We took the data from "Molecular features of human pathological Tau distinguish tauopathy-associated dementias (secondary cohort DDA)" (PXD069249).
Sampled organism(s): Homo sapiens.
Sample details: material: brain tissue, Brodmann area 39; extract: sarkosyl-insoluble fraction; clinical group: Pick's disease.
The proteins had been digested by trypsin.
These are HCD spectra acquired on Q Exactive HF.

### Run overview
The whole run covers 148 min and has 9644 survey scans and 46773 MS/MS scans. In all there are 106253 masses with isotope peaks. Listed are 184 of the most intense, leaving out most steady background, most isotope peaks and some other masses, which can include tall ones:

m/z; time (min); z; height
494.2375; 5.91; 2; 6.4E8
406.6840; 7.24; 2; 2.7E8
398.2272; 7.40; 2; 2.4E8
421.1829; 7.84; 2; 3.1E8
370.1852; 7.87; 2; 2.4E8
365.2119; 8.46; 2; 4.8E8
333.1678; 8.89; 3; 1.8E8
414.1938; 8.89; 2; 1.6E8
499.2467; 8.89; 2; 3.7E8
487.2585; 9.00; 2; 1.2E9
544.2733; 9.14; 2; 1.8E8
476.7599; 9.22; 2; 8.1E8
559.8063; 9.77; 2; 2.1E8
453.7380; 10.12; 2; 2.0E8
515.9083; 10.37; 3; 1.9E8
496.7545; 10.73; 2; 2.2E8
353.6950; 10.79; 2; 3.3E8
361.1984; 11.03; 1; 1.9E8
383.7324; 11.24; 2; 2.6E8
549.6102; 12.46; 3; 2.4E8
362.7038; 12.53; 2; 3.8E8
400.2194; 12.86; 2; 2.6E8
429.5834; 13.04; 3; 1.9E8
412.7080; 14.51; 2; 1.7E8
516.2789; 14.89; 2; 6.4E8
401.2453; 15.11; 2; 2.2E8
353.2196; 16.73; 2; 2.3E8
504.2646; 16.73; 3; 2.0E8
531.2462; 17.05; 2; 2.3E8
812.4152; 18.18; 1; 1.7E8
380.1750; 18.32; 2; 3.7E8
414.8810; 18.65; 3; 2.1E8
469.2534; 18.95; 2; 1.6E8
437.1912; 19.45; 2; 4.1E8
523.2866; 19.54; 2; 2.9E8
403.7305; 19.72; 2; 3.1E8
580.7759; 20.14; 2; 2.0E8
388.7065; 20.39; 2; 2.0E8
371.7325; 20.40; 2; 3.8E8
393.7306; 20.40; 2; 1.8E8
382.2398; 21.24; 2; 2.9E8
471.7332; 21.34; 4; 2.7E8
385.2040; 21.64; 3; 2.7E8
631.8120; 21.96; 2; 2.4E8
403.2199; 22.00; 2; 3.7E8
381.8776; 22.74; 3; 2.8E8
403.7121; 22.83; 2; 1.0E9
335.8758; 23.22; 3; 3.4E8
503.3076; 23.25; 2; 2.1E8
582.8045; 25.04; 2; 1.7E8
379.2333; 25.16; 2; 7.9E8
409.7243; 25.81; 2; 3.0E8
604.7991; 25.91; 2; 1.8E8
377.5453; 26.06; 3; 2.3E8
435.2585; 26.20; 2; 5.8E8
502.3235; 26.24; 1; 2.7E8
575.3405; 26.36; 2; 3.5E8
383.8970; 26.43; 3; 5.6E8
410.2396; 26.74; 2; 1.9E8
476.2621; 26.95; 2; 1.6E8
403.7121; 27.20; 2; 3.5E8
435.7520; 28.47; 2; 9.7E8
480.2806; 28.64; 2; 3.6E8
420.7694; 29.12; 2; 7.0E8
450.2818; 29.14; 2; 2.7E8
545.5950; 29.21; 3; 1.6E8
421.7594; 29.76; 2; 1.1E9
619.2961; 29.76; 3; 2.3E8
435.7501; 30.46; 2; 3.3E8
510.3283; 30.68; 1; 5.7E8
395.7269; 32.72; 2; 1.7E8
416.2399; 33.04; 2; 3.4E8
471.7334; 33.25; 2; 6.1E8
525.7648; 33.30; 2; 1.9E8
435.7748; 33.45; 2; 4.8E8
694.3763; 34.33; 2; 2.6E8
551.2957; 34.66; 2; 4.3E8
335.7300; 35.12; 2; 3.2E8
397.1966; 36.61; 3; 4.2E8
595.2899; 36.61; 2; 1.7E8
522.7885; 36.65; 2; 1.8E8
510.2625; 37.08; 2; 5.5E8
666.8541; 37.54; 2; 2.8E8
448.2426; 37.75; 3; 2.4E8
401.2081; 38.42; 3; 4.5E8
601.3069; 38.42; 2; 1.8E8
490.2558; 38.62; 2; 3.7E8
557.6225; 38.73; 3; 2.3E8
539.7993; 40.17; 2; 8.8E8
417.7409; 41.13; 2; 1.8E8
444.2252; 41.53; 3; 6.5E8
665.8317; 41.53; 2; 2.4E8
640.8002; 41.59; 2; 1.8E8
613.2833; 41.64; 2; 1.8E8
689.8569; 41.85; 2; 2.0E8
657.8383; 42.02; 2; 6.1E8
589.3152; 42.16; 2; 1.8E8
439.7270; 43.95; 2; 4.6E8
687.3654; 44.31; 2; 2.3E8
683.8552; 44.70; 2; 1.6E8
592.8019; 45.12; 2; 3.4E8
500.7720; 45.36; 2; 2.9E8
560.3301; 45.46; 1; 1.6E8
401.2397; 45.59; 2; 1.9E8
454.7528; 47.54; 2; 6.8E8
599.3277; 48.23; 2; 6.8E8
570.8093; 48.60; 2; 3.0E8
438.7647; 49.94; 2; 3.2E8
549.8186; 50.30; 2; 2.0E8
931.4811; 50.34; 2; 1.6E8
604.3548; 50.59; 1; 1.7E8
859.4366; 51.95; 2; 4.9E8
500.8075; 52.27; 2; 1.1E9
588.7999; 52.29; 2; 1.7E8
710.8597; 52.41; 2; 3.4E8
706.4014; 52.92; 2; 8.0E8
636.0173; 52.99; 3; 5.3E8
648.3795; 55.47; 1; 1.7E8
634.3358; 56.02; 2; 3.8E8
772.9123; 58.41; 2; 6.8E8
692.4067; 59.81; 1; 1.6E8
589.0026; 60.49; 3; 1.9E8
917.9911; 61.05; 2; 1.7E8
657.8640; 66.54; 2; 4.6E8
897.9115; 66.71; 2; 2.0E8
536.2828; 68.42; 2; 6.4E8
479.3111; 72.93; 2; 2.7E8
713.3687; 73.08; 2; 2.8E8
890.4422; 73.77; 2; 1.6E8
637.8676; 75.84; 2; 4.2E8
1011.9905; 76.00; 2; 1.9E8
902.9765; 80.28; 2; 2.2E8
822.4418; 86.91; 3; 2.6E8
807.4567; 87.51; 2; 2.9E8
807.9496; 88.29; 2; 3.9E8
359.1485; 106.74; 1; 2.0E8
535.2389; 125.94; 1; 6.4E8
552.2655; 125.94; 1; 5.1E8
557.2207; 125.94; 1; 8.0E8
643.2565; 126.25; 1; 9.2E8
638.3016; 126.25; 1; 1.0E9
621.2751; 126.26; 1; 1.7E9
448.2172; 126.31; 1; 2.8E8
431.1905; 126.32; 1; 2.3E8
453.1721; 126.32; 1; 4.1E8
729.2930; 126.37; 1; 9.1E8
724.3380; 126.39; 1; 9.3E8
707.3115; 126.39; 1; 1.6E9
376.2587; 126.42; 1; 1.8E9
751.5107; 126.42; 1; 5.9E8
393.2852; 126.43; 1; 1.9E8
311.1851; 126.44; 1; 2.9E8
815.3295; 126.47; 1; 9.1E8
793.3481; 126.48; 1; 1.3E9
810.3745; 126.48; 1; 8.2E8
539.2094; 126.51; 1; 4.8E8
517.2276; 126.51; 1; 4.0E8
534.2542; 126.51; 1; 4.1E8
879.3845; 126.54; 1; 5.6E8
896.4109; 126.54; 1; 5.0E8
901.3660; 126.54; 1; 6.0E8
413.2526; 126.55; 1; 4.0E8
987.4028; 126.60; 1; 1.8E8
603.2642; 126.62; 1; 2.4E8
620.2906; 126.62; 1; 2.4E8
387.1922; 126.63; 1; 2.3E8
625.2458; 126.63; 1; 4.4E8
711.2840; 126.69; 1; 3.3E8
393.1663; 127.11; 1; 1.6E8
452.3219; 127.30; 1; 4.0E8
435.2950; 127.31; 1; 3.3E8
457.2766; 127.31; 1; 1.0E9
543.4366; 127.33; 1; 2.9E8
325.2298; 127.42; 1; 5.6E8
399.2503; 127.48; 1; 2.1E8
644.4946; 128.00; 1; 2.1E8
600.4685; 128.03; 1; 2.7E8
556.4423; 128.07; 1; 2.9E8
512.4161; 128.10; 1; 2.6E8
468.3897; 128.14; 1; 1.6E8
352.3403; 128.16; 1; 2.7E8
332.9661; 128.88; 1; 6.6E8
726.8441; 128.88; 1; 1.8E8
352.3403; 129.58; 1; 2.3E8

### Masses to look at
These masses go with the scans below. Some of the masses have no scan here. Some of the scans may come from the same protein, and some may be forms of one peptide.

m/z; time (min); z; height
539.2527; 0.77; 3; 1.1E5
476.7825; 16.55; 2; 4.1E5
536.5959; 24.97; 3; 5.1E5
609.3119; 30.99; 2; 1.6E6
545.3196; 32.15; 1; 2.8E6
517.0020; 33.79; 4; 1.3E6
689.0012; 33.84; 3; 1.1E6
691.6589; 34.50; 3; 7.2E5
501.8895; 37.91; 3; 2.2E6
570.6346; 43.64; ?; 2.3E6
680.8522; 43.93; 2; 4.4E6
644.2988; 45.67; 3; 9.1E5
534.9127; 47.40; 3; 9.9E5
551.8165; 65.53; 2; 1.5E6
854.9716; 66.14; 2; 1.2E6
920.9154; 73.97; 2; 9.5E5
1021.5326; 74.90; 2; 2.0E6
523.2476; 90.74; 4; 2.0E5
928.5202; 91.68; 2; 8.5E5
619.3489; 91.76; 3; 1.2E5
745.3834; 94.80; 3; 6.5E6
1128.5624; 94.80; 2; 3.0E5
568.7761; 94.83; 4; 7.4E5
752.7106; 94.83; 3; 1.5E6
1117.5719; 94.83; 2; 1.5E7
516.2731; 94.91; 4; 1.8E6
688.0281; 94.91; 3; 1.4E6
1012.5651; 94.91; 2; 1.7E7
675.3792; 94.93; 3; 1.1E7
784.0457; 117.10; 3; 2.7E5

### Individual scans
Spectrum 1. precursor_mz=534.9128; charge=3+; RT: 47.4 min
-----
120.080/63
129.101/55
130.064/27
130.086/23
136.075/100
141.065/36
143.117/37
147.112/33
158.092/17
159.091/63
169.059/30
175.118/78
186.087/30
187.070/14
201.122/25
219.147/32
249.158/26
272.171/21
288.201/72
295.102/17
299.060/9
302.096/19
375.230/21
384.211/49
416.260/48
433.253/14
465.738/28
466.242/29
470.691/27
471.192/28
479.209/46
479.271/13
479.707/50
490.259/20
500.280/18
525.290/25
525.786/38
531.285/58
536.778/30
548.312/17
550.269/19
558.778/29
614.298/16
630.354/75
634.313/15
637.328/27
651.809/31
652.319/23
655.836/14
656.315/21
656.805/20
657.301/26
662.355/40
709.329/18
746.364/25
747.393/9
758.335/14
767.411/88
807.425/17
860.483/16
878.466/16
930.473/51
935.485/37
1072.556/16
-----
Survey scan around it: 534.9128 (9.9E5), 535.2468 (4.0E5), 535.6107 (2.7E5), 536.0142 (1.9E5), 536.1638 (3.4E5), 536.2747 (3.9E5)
Interpreted peaks:
ion	m/z
y1	175.118
y3	416.260
y4	531.285
y5	630.354
y6	767.411
y6++	384.211
y7	930.473
y7++	465.738
y8++	558.778
y10++	651.809
y11++	709.329
b2	186.087
y8-NH3++	550.269
y9-H2O++	614.298
b2-NH3	169.059
a2	158.092
internal GE	187.070
internal DGE	302.096
immonium Y	136.075
immonium W	159.091
y7++ iso1	466.242
Proposed peptide: ANDGEWYHVDIQR
Confidence: 99%
Looks chimeric with: LYQQHGAGLFDVTR/3 at m/z 535.61, with y3 375.230, y4 490.259, y5 637.328, y7 807.425, y8 878.466, y9 935.485

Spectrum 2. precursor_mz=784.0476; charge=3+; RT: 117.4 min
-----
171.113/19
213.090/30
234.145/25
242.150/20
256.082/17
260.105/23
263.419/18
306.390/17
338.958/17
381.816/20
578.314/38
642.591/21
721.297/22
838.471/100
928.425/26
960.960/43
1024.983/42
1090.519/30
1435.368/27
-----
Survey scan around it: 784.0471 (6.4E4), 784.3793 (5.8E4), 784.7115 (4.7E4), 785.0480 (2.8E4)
Interpreted peaks:
ion	m/z
y2	234.145
y6	578.314
y8	838.471
y18++	960.960
y19++	1024.983
y20++	1090.519
b2	171.113
b7-H2O	721.297
internal LQ	242.150
internal MQ	260.105
Proposed peptide: VAMQDATAQMAMLQFISSGLSK + a sodium ion in place of a proton (+21.982 Da) (site open)
Confidence: 40%

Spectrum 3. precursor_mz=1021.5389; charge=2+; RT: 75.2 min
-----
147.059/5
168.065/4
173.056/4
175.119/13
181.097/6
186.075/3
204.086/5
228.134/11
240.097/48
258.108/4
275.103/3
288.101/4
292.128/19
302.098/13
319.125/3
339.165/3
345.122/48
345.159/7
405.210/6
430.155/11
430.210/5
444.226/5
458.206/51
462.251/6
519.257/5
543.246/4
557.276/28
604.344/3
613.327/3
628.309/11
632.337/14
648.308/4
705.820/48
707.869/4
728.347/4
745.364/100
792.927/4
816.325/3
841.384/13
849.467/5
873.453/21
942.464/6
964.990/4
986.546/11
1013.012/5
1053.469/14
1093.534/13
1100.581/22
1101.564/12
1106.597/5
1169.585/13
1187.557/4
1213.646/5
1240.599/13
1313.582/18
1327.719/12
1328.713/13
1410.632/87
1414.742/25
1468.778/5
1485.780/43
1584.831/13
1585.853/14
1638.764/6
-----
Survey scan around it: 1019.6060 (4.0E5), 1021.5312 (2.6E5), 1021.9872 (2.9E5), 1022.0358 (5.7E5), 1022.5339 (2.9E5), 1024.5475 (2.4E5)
Interpreted peaks:
ion	m/z
y1	175.119
y3	462.251
y5	648.308
y6	745.364
y7	873.453
y8	986.546
y9	1100.581
y11	1327.719
y12	1414.742
y12++	707.869
y13	1485.780
y14	1584.831
y14++	792.927
y15++	849.467
y17++	964.990
b2	288.101
b3	345.122
b4	458.206
b5	557.276
b6	628.309
b9	942.464
b11	1169.585
y6-NH3	728.347
y13-NH3	1468.778
a4	430.210
precursor-NH3++	1013.012
internal NL	228.134
internal C[Propionamide]GL	345.159
internal C[Propionamide]GLV	444.226
y11 iso1	1328.713
Proposed peptide: [Acetyl]-AC[Propionamide]GLVASNLNLKPGEC[Propionamide]LR
Confidence: 90%

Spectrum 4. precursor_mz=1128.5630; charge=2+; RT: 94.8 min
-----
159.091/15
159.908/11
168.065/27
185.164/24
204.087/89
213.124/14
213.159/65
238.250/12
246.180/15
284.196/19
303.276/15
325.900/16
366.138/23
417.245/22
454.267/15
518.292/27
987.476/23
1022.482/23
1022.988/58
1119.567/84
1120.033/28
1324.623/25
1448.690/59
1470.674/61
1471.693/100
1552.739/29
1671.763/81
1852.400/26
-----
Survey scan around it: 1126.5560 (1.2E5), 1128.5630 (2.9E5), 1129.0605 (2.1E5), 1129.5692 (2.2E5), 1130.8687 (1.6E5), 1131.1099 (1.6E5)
Interpreted peaks:
ion	m/z
y2	246.180
y4	417.245
y5	518.292
y12	1470.674
y14	1671.763
y18++	1022.482
b2	213.159
b3	284.196
b14	1552.739
b5-H2O	454.267
a2	185.164
precursor-H2O++	1119.567
precursor-NH3++	1120.033
immonium W	159.091
Proposed peptide: IVASTLSNPELFEEWTGNVK + a sodium ion in place of a proton (+21.982 Da) (site open)
Confidence: 40%

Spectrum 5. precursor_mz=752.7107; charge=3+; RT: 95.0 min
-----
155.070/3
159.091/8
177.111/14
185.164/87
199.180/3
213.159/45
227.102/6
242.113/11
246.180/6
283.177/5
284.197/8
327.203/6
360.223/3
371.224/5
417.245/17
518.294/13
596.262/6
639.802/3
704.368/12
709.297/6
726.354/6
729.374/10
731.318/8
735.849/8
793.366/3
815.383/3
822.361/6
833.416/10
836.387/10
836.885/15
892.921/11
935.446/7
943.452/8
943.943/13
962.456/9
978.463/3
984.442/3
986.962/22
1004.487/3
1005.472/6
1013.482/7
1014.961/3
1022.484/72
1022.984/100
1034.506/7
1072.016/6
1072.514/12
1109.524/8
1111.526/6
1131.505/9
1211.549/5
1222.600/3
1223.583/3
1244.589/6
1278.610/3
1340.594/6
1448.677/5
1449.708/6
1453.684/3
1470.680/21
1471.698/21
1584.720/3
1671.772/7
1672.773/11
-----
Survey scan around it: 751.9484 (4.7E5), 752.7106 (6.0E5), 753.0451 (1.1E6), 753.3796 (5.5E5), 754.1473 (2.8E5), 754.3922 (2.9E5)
Interpreted peaks:
ion	m/z
y2	246.180
y3	360.223
y4	417.245
y5	518.294
y6	704.368
y7	833.416
y8	962.456
y9	1109.524
y10	1222.600
y12	1470.680
y12++	735.849
y13	1584.720
y14	1671.772
y14++	836.387
y15++	892.921
y16++	943.452
y17++	986.962
y18++	1022.484
y19++	1072.016
b2	213.159
b3	284.197
b4	371.224
b10	1034.506
y12-NH3	1453.684
y17-NH3++	978.463
y18-H2O++	1013.482
a2	185.164
immonium W	159.091
y14++ iso1	836.885
y18++ iso1	1022.984
y19++ iso1	1072.514
y14 iso1	1672.773
Proposed peptide: IVASTLSNPELFEEWTGNVK with a sodium ion in place of a proton (+21.982 Da) (unlocalised)
Confidence: 90%

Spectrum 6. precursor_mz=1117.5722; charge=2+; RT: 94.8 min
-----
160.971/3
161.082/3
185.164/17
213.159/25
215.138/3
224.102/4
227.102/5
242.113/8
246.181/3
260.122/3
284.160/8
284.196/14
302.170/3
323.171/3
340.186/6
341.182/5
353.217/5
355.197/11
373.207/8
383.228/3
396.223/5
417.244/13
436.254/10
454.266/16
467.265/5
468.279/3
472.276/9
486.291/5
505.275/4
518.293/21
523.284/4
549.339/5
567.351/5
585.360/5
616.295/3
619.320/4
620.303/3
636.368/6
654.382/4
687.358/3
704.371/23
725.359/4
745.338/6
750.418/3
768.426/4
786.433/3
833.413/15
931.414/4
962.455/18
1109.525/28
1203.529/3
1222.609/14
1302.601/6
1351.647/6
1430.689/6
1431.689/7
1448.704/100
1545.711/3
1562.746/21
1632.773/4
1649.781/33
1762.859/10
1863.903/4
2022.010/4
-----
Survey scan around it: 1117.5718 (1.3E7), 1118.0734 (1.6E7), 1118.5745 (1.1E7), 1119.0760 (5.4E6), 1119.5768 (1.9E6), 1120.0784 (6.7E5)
Relative to scan 5, the neutral mass is about 21.98 Da lighter. The peaks in common include scan 5's y2, y4, y5, y6, y7, y8, y9 and y10. Moved by the same mass: scan 5's y12 to 1448.704, y13 to 1562.746, y14 to 1649.781.
Interpreted peaks:
ion	m/z
y2	246.181
y4	417.244
y5	518.293
y6	704.371
y7	833.413
y8	962.455
y9	1109.525
y10	1222.609
y11	1351.647
y12	1448.704
y13	1562.746
y14	1649.781
y15	1762.859
y16	1863.903
b2	213.159
b3	284.196
b5	472.276
b6	585.360
b8	786.433
y12-H2O	1430.689
y12-NH3	1431.689
y13-NH3	1545.711
b4-H2O	353.217
b5-H2O	454.266
b6-H2O	567.351
b7-H2O	654.382
b8-H2O	768.426
a2	185.164
internal TL	215.138
internal PE	227.102
internal AST-H2O	242.113
internal AST	260.122
internal STL-H2O	284.160
internal STL	302.170
internal PEL	340.186
internal ASTL	373.207
internal PELFE	616.295
internal PELFEE	745.338
Proposed peptide: IVASTLSNPELFEEWTGNVK
Confidence: 99%

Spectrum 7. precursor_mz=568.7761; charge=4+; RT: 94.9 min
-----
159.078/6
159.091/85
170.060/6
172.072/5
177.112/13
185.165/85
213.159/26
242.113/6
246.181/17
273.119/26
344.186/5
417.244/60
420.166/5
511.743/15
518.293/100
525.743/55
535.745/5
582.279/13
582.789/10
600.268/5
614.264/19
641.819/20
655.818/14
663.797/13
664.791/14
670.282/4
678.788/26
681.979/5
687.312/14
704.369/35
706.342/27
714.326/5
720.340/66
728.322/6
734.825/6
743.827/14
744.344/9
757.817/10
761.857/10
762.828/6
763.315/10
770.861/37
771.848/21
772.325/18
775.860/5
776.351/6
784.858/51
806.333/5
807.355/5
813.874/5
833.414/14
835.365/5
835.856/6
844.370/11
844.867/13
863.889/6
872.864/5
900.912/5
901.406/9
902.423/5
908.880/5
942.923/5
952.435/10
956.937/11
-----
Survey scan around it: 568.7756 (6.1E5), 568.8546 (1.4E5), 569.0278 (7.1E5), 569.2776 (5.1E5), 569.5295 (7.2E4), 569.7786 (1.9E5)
Interpreted peaks:
ion	m/z
y2	246.181
y4	417.244
y5	518.293
y6	704.369
y7	833.414
y12++	743.827
y14++	844.370
y15++	900.912
b2	213.159
y12-H2O++	734.825
y14-H2O++	835.365
y14-NH3++	835.856
y16-NH3++	942.923
a2	185.165
internal AS	159.078
internal GN	172.072
internal TGN	273.119
immonium W	159.091
y14++ iso1	844.867
y15++ iso1	901.406
Proposed peptide: IVASTLSNPELFEEWTGNVK + a calcium ion in place of two protons (+37.947 Da) (site open)
Confidence: 40%

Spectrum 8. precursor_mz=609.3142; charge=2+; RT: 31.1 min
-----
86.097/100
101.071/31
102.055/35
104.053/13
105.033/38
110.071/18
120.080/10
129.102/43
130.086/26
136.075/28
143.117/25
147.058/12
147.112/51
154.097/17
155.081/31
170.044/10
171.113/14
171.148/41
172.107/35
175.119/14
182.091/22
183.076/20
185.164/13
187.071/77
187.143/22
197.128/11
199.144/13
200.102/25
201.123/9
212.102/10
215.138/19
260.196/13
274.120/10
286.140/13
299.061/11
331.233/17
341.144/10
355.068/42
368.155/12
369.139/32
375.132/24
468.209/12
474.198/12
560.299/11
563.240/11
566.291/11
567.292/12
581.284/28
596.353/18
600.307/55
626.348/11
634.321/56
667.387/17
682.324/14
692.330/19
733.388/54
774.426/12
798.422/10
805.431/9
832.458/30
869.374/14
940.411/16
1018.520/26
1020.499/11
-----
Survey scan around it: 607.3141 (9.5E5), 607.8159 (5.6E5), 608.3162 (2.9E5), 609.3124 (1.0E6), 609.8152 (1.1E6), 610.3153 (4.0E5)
Interpreted peaks:
ion	m/z
y1	147.112
y2	260.196
y3	331.233
y5	634.321
y6	733.388
y7	832.458
y9	1018.520
b2	200.102
y1-H2O	129.102
y1-NH3	130.086
b2-H2O	182.091
b2-NH3	183.076
b4-H2O	368.155
b4-NH3	369.139
b5-NH3	468.209
b6-H2O	566.291
b8-H2O	869.374
b9-H2O	940.411
a1	101.071
a2	172.107
precursor-H2O++	600.307
internal VV-CO	171.148
internal GE	187.071
internal VV	199.144
internal VC[Propionamide]	274.120
internal GEV	286.140
internal C[Propionamide]EA	375.132
internal VC[Propionamide]EA	474.198
immonium L/I	86.097
immonium E	102.055
Proposed peptide: QAGEVVC[Propionamide]EAIK
Confidence: 99%

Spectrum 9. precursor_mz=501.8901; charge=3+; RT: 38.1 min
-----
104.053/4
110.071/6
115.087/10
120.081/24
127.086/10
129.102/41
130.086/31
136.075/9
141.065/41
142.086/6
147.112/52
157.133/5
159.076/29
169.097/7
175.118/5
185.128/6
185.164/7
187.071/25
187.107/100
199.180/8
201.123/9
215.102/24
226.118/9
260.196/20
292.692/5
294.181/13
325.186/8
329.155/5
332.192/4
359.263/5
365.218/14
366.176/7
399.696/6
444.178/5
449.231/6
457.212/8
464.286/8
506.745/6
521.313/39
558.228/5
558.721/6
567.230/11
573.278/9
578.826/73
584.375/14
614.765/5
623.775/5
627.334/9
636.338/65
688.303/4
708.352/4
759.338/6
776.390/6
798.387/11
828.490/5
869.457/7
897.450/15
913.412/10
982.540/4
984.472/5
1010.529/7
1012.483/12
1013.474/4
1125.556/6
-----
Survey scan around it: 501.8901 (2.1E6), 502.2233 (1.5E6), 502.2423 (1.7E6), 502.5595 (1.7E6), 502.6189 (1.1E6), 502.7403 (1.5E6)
Interpreted peaks: none
Proposed peptide: no reliable match

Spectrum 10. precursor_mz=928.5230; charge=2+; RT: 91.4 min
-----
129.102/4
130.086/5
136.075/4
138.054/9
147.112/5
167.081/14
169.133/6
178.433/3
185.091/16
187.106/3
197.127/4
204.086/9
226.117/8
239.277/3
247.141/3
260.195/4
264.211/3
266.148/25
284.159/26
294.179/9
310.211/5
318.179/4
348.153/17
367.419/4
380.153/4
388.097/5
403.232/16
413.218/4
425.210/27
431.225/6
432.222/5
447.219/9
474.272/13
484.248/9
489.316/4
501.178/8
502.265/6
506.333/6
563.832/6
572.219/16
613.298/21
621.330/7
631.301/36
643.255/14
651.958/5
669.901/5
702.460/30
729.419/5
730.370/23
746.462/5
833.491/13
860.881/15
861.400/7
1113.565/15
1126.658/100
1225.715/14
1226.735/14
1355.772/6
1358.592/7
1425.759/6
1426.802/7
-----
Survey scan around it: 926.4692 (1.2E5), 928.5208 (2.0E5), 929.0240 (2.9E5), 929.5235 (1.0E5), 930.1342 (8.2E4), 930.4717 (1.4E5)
Interpreted peaks:
ion	m/z
y1	147.112
y2	294.179
y4	506.333
y6	702.460
y10	1126.658
y10++	563.832
y11	1225.715
b2	185.091
b3	284.159
b4	431.225
b5	502.265
b6	631.301
b7	730.370
y1-H2O	129.102
y1-NH3	130.086
b2-H2O	167.081
b3-H2O	266.148
b4-H2O	413.218
b5-H2O	484.248
b6-H2O	613.298
a4	403.232
a5	474.272
internal VP-CO	169.133
internal SV	187.106
internal VP	197.127
internal PQ	226.117
internal VF	247.141
internal PVL	310.211
internal VFA	318.179
internal FAE	348.153
internal PQAQ	425.210
internal VFAE	447.219
internal PQAQPV	621.330
Proposed peptide: PSVFAEVPQAQPVLVFK
Confidence: 99%

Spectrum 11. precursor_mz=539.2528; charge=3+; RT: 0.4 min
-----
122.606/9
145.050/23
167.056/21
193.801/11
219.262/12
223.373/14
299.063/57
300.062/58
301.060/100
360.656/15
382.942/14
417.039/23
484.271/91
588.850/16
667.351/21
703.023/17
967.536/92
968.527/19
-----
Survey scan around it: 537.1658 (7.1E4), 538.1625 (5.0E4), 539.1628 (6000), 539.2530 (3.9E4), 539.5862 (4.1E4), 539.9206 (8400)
Interpreted peaks: none
Proposed peptide: unidentified

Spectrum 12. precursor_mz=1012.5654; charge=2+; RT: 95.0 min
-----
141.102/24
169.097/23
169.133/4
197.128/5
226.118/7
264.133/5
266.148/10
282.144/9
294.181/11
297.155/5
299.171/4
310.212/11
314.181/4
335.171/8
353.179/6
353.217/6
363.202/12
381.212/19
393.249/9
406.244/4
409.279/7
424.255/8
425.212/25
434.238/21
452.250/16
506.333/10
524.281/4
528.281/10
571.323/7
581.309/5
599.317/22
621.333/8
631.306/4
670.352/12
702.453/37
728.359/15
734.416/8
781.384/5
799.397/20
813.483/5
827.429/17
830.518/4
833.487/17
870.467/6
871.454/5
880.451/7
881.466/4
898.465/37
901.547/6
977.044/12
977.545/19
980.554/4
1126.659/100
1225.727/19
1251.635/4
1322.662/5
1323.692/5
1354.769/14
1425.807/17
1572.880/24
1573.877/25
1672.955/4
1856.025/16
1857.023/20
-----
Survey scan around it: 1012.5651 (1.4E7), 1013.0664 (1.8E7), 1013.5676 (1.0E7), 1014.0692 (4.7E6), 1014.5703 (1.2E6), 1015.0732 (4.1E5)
Against scan 10, the neutral mass is about 168.08 Da heavier. The peaks in common include that scan's y2, y4, y6, y10 and y11. Shifted by that mass: scan 10's b2 to 353.179 (b4 here), b3 to 452.250 (b5 here), b4 to 599.317 (b6 here), b5 to 670.352 (b7 here), b6 to 799.397 (b8 here).
Interpreted peaks:
ion	m/z
y2	294.181
y3	393.249
y4	506.333
y6	702.453
y7	830.518
y8	901.547
y10	1126.659
y11	1225.727
y12	1354.769
y13	1425.807
y14	1572.880
y17	1856.025
y18++	977.044
b2	169.097
b3	266.148
b4	353.179
b5	452.250
b6	599.317
b7	670.352
b8	799.397
b9	898.465
b13	1322.662
y7-NH3	813.483
b4-H2O	335.171
b5-H2O	434.238
b6-H2O	581.309
b8-H2O	781.384
b9-H2O	880.451
a2	141.102
a5	424.255
a6	571.323
a9	870.467
internal VP-CO	169.133
internal VP	197.128
internal PQ	226.118
internal PPS-H2O	264.133
internal PPS	282.144
internal PQA	297.155
internal PVL	310.212
internal PPSV	381.212
internal PVLV	409.279
internal PQAQ	425.212
internal PPSVF	528.281
internal PQAQPV	621.333
internal PSVFAE	631.306
y18++ iso1	977.545
y14 iso1	1573.877
y17 iso1	1857.023
Proposed peptide: APPSVFAEVPQAQPVLVFK
Confidence: 99%

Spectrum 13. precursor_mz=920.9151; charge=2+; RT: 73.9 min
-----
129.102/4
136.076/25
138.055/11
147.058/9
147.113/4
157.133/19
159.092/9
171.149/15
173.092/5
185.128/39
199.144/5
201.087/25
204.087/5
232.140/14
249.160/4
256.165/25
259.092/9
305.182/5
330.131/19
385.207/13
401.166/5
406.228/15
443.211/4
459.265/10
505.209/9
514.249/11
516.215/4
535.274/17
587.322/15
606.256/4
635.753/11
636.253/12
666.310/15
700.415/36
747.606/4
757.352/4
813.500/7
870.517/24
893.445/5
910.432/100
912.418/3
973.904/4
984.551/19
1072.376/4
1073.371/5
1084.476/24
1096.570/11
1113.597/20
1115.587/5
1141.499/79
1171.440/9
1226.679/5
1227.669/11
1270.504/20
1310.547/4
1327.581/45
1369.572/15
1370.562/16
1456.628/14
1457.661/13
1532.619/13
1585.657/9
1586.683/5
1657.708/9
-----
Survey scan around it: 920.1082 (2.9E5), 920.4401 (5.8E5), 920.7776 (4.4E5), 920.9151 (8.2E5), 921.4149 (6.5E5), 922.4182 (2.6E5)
Interpreted peaks:
ion	m/z
y1	147.113
y3	305.182
y4	406.228
y5	535.274
y6	666.310
y8	910.432
y9	1084.476
y10	1141.499
y11	1327.581
y12	1456.628
y13	1585.657
b2	185.128
b3	256.165
b4	385.207
b5	514.249
b7	757.352
y1-H2O	129.102
y11-NH3	1310.547
a2	157.133
internal AE-CO	173.092
internal AE	201.087
internal EE	259.092
internal AEE	330.131
internal LAEE	443.211
internal PFME	505.209
internal PFMET	606.256
immonium W	159.092
Proposed peptide: ALAEEWGC[Propionamide]PFMETSAK
Confidence: 99%
Looks chimeric with: VVNDDC[Propionamide]THEADVYIENGIIQQVGR/3 at m/z 920.11, with b2 199.144, y2 232.140, y4 459.265, y5 587.322, y8 870.517, y9 984.551, y10 1113.597, y11 1226.679, b11 1270.504, b12 1369.572, b13 1532.619

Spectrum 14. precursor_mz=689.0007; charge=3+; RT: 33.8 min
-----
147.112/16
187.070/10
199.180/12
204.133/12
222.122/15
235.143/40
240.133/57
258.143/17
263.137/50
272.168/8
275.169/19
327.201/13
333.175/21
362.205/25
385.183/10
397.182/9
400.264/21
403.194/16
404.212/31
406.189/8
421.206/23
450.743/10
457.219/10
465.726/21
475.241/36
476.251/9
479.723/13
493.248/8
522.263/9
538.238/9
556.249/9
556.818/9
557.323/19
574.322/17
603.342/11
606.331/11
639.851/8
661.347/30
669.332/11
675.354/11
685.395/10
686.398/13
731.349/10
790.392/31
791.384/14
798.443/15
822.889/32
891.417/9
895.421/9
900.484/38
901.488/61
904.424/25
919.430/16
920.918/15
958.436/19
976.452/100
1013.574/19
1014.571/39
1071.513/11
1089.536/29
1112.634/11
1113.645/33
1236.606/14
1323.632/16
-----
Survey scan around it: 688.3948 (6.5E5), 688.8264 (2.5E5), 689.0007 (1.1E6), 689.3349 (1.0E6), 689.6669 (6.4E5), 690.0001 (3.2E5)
Interpreted peaks:
ion	m/z
y1	147.112
y3	333.175
y4	404.212
y6	574.322
y7	661.347
y8	790.392
y9	919.430
y12	1236.606
y13	1323.632
y16++	822.889
y17++	904.424
b2	258.143
b3	421.206
b8	976.452
b9	1089.536
b17++	895.421
b2-H2O	240.133
b3-H2O	403.194
b7-H2O++	406.189
b8-H2O	958.436
b8-H2O++	479.723
b9-H2O	1071.513
internal GE	187.070
internal KYPS	476.251
internal PSHSF	556.249
internal PSHSFI	669.332
Proposed peptide: EKYPSHSFIGEESVAAGEK
Confidence: 99%
Looks chimeric with: YVVISQGLDKPR/2 at m/z 687.89, with b2 263.137, y2 272.168, b3 362.205, y3 400.264, y6 685.395, y8 900.484, y9 1013.574, y10 1112.634

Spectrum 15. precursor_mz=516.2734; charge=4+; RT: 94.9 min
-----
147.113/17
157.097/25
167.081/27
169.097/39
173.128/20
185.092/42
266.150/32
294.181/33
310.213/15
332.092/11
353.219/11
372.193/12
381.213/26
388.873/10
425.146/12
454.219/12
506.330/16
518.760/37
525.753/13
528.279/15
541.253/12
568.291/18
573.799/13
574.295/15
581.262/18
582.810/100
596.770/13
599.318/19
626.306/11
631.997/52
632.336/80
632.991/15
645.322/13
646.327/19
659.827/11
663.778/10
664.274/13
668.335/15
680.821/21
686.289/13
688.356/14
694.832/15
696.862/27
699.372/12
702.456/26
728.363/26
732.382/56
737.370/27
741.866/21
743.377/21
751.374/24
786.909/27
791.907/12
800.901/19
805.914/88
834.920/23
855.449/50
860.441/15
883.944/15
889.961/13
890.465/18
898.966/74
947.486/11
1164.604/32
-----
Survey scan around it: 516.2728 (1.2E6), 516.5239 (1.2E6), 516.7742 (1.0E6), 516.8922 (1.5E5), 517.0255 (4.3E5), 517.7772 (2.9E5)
Interpreted peaks: none
Proposed peptide: none found

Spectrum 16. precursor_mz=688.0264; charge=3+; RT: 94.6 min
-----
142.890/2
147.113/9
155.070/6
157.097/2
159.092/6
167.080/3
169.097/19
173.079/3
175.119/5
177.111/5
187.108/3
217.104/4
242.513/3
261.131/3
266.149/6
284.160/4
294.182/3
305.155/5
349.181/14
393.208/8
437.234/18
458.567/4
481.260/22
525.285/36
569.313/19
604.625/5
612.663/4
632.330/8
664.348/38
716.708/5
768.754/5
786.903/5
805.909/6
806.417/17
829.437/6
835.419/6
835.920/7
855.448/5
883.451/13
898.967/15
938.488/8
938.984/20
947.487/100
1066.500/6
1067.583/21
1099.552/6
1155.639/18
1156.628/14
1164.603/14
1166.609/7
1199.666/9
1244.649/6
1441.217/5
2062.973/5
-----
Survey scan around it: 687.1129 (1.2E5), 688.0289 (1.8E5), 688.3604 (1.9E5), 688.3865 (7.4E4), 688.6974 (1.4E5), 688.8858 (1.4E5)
Interpreted peaks: none
Proposed peptide: no reliable match

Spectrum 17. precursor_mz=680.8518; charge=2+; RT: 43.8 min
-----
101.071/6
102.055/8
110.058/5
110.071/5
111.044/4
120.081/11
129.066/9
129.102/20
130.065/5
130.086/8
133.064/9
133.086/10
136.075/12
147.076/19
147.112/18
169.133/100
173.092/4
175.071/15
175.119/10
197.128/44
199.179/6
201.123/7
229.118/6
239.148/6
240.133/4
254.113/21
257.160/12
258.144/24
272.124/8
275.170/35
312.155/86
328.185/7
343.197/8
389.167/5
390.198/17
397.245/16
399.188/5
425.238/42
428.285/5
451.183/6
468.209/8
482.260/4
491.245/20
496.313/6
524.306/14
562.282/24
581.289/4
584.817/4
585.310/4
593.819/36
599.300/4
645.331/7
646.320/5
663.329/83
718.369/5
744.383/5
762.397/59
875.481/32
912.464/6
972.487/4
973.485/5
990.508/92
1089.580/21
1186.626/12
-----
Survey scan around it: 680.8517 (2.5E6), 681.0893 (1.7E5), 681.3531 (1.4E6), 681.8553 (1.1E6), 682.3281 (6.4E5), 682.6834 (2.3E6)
Interpreted peaks:
ion	m/z
y1	147.112
y2	275.170
y3	390.198
y4	491.245
y5	562.282
y6	663.329
y7	762.397
y8	875.481
y9	990.508
y10	1089.580
y11	1186.626
y11++	593.819
b2	175.071
b3	272.124
b6	599.300
y1-H2O	129.102
y1-NH3	130.086
y2-H2O	257.160
y2-NH3	258.144
y7-H2O	744.383
y9-NH3	973.485
y11-H2O++	584.817
y11-NH3++	585.310
b3-H2O	254.113
b5-H2O	468.209
b6-H2O	581.289
a2	147.076
internal PV-CO	169.133
internal TA	173.092
internal PV	197.128
internal VT	201.123
internal DL	229.118
internal PVD	312.155
internal VDL	328.185
internal TATD	389.167
internal SPVD	399.188
internal PVDL	425.238
internal PVDLV	524.306
immonium Q	101.071
Proposed peptide: SSPVDLVTATDQK
Confidence: 99%

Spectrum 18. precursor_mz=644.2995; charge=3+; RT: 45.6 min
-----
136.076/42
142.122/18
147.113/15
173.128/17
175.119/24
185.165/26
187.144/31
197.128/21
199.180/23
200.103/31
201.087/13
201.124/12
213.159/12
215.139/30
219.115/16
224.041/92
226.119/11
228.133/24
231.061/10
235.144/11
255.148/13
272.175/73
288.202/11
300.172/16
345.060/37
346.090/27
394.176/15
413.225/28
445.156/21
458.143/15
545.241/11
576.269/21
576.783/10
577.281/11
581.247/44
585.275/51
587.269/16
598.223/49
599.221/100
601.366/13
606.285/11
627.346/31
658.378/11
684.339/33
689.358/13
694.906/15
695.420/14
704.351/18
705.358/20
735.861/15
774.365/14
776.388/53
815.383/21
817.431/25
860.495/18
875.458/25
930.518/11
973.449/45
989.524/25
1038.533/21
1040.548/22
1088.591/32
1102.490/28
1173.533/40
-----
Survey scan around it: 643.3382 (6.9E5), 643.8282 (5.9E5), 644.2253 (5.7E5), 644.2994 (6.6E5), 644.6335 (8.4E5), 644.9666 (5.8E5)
Interpreted peaks:
ion	m/z
y1	175.119
y3	413.225
y5	585.275
y6	684.339
y7	815.383
y9	973.449
y10	1102.490
y11	1173.533
y11++	587.269
b2	215.139
b2-H2O	197.128
a2	187.144
internal DDD	346.090
internal VDDD	445.156
Proposed peptide: LTVDDDVAEGTMVGDHTR
Confidence: 99%

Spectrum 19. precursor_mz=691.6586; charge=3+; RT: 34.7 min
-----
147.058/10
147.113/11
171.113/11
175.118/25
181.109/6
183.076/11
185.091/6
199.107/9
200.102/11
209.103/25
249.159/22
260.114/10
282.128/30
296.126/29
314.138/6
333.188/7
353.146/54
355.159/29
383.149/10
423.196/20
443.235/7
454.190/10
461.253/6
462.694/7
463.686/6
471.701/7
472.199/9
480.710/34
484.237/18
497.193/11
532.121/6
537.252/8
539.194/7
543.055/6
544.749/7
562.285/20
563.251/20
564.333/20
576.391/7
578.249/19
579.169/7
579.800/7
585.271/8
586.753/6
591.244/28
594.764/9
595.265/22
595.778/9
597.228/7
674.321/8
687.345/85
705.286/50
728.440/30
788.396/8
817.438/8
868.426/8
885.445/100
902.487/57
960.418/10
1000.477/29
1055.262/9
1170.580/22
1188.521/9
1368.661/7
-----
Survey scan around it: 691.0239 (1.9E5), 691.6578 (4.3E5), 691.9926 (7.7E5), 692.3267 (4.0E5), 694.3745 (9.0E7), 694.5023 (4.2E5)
Interpreted peaks:
ion	m/z
y1	147.113
y2	333.188
y3	461.253
y5	687.345
y6	788.396
y7	885.445
y7++	443.235
y8	1000.477
y10	1170.580
y12	1368.661
b2	209.103
b3	383.149
b4	454.190
b5	591.244
b5++	296.126
b6	705.286
b6++	353.146
b9	960.418
b9++	480.710
b10++	537.252
b11	1188.521
b11++	594.764
y7-NH3	868.426
b3-H2O++	183.076
b9-H2O++	471.701
b9-NH3++	472.199
a2	181.109
a3	355.159
a5	563.251
internal GI	171.113
internal PT	199.107
internal PTGID	484.237
internal C[Propionamide]AHN	497.193
Proposed peptide: HAC[Propionamide]AHNPTGIDPTPEQWK
Confidence: 99%

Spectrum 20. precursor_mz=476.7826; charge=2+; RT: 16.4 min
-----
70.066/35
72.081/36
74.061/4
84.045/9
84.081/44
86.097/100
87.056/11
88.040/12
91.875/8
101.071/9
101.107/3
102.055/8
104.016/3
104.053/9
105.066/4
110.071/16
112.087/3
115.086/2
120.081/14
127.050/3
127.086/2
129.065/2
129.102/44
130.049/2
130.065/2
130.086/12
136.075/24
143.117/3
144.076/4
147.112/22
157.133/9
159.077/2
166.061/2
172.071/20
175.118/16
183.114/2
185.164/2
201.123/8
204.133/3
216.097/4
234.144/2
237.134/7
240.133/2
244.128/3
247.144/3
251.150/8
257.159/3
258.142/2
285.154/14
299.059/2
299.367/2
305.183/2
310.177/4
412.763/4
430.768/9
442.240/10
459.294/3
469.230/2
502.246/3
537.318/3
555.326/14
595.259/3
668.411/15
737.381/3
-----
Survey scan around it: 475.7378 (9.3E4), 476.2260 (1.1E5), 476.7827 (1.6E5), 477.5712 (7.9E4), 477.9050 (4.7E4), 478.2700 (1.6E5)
Interpreted peaks:
ion	m/z
y1	147.112
y2	204.133
y3	305.183
y4	442.240
y5	555.326
y6	668.411
b2	172.071
b3	285.154
y1-H2O	129.102
y1-NH3	130.086
y5-H2O	537.318
a1	87.056
a2	144.076
a3	257.159
immonium T	74.061
immonium K-NH3	84.081
immonium L/I	86.097
immonium K	101.107
immonium H	110.071
Proposed peptide: NGLILHTGK
Confidence: 99%

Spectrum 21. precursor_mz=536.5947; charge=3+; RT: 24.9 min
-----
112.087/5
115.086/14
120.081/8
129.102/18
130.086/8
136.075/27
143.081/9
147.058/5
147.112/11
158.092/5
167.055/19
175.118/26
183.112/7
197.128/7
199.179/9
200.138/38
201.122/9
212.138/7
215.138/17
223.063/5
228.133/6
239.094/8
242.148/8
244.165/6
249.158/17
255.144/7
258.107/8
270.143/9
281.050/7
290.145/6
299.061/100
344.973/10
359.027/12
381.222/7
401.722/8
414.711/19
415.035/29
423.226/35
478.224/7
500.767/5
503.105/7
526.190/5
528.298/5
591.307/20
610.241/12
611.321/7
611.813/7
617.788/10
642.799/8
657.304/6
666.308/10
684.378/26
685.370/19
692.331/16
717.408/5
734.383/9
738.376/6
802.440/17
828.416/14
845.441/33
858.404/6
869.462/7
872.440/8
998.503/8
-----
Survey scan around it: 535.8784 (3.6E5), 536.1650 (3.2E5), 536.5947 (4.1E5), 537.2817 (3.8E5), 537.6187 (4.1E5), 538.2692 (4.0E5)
Interpreted peaks:
ion	m/z
y1	175.118
y7	872.440
y10++	617.788
y11++	666.308
y1-NH3	158.092
y11-H2O++	657.304
a2	249.158
immonium R-NH3	112.087
immonium Y	136.075
Proposed peptide: LYPTSC[Propionamide]HTAC[Propionamide]TLR
Confidence: 90%

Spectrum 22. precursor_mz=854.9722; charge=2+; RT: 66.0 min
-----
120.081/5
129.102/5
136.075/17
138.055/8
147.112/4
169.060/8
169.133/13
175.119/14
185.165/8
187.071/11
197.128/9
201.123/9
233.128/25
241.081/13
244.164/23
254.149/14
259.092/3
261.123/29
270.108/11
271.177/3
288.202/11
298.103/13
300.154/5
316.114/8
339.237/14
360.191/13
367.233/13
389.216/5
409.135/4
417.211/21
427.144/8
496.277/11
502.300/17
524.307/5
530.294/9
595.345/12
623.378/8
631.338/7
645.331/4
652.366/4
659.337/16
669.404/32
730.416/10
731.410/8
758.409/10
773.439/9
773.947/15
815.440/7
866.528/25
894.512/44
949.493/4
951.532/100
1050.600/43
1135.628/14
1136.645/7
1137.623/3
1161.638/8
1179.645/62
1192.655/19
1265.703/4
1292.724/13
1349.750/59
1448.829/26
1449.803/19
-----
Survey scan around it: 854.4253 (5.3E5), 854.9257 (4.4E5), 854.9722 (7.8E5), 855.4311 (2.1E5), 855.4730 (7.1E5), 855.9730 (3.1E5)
Interpreted peaks:
ion	m/z
y1	175.119
y2	288.202
y6	669.404
y8	894.512
y9	951.532
y10	1050.600
y11	1179.645
y12	1292.724
y13	1349.750
y14	1448.829
y15++	773.439
b2	261.123
b3	360.191
b4	417.211
b5	530.294
b6	659.337
b7	758.409
y2-NH3	271.177
y11-H2O	1161.638
a2	233.128
a4	389.216
a5	502.300
a7	730.416
internal PV-CO	169.133
internal PV	197.128
internal PVG	254.149
internal GIE	300.154
internal PVGI	367.233
internal PVGIE	496.277
internal PVGIEV	595.345
immonium Y	136.075
y15++ iso1	773.947
Proposed peptide: YPVGIEVGPQPQGVLR
Confidence: 99%
Looks chimeric with: EGEEAGPGDPLLEAVPK/2 at m/z 854.42, with y1 147.112, b2 187.071, y2 244.164, b3 316.114, y8 866.528, y11 1135.628, y12 1192.655

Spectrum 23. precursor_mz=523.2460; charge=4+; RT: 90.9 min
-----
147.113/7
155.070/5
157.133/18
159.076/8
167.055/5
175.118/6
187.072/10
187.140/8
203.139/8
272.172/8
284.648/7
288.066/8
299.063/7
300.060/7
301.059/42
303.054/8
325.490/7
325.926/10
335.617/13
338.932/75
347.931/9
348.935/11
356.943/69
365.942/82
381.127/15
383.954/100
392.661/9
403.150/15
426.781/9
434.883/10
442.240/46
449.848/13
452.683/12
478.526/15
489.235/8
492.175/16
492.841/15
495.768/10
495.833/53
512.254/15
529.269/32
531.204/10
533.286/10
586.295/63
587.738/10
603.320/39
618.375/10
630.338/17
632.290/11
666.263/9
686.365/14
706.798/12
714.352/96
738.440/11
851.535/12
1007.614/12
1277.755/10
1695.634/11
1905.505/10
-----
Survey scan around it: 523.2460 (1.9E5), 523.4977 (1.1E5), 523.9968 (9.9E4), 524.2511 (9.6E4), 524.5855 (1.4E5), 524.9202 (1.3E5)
Interpreted peaks: none
Proposed peptide: unknown

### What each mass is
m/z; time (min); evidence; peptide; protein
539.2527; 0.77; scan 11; unknown; -
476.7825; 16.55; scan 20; NGLILHTGK; NRXN3
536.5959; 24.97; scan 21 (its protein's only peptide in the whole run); LYPTSC[Propionamide]HTAC[Propionamide]TLR; MFGE8 (rests on one peptide)
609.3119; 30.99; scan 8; QAGEVVC[Propionamide]EAIK; IMPA1
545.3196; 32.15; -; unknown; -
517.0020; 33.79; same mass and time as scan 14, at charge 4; EKYPSHSFIGEESVAAGEK; IMPA1
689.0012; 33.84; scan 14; EKYPSHSFIGEESVAAGEK; IMPA1
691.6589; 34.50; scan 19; HAC[Propionamide]AHNPTGIDPTPEQWK; GOT1
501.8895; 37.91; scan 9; unknown; -
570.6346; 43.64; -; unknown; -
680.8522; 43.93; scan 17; SSPVDLVTATDQK; IMPA1
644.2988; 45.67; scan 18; LTVDDDVAEGTMVGDHTR; NRXN3
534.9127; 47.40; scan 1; ANDGEWYHVDIQR; NRXN3
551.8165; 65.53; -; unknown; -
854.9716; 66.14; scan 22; YPVGIEVGPQPQGVLR; ASPA
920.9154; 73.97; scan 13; ALAEEWGC[Propionamide]PFMETSAK; RAP2A
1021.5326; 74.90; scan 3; [Acetyl]-AC[Propionamide]GLVASNLNLKPGEC[Propionamide]LR; LGALS1
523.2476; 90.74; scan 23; unknown; -
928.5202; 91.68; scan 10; PSVFAEVPQAQPVLVFK; GOT1
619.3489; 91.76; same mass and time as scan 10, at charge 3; PSVFAEVPQAQPVLVFK; GOT1
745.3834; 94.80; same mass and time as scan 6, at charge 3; IVASTLSNPELFEEWTGNVK; GOT1
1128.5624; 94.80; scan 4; IVASTLSNPELFEEWTGNVK with a sodium ion in place of a proton (+21.982 Da); the site is not settled (only a guess); GOT1, if the peptide is right
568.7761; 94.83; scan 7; IVASTLSNPELFEEWTGNVK + a calcium ion in place of two protons (+37.947 Da) (site open) (only a guess); GOT1, if the peptide is right
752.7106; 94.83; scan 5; IVASTLSNPELFEEWTGNVK and a sodium ion in place of a proton (+21.982 Da), position not fixed by the fragments; GOT1
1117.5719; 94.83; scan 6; IVASTLSNPELFEEWTGNVK; GOT1
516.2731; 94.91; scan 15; unknown; -
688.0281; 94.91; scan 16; unknown; -
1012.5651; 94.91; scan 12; APPSVFAEVPQAQPVLVFK; GOT1
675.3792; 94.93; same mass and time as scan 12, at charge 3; APPSVFAEVPQAQPVLVFK; GOT1
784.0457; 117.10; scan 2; VAMQDATAQMAMLQFISSGLSK with a sodium ion in place of a proton (+21.982 Da); the site is not settled (only a guess); ACO2, if the peptide is right

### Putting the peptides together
- Scans 1, 18 and 20: 3 peptides of Neurexin-3 (NRXN3, Q9Y4C0). These scans cover residues 293-301, 537-549 and 790-807 of its 1643 residues.
- Scans 5, 6, 10, 12 and 19: 4 peptides of Aspartate aminotransferase, cytoplasmic (GOT1, P17174). These scans cover residues 2-20, 190-207 and 306-325 of its 413 residues. Scans 4 and 7 may belong here too.
- Scans 8, 14 and 17: 3 peptides of Inositol monophosphatase 1 (IMPA1, P29218). These scans cover residues 18-28, 37-49 and 60-78 of its 277 residues.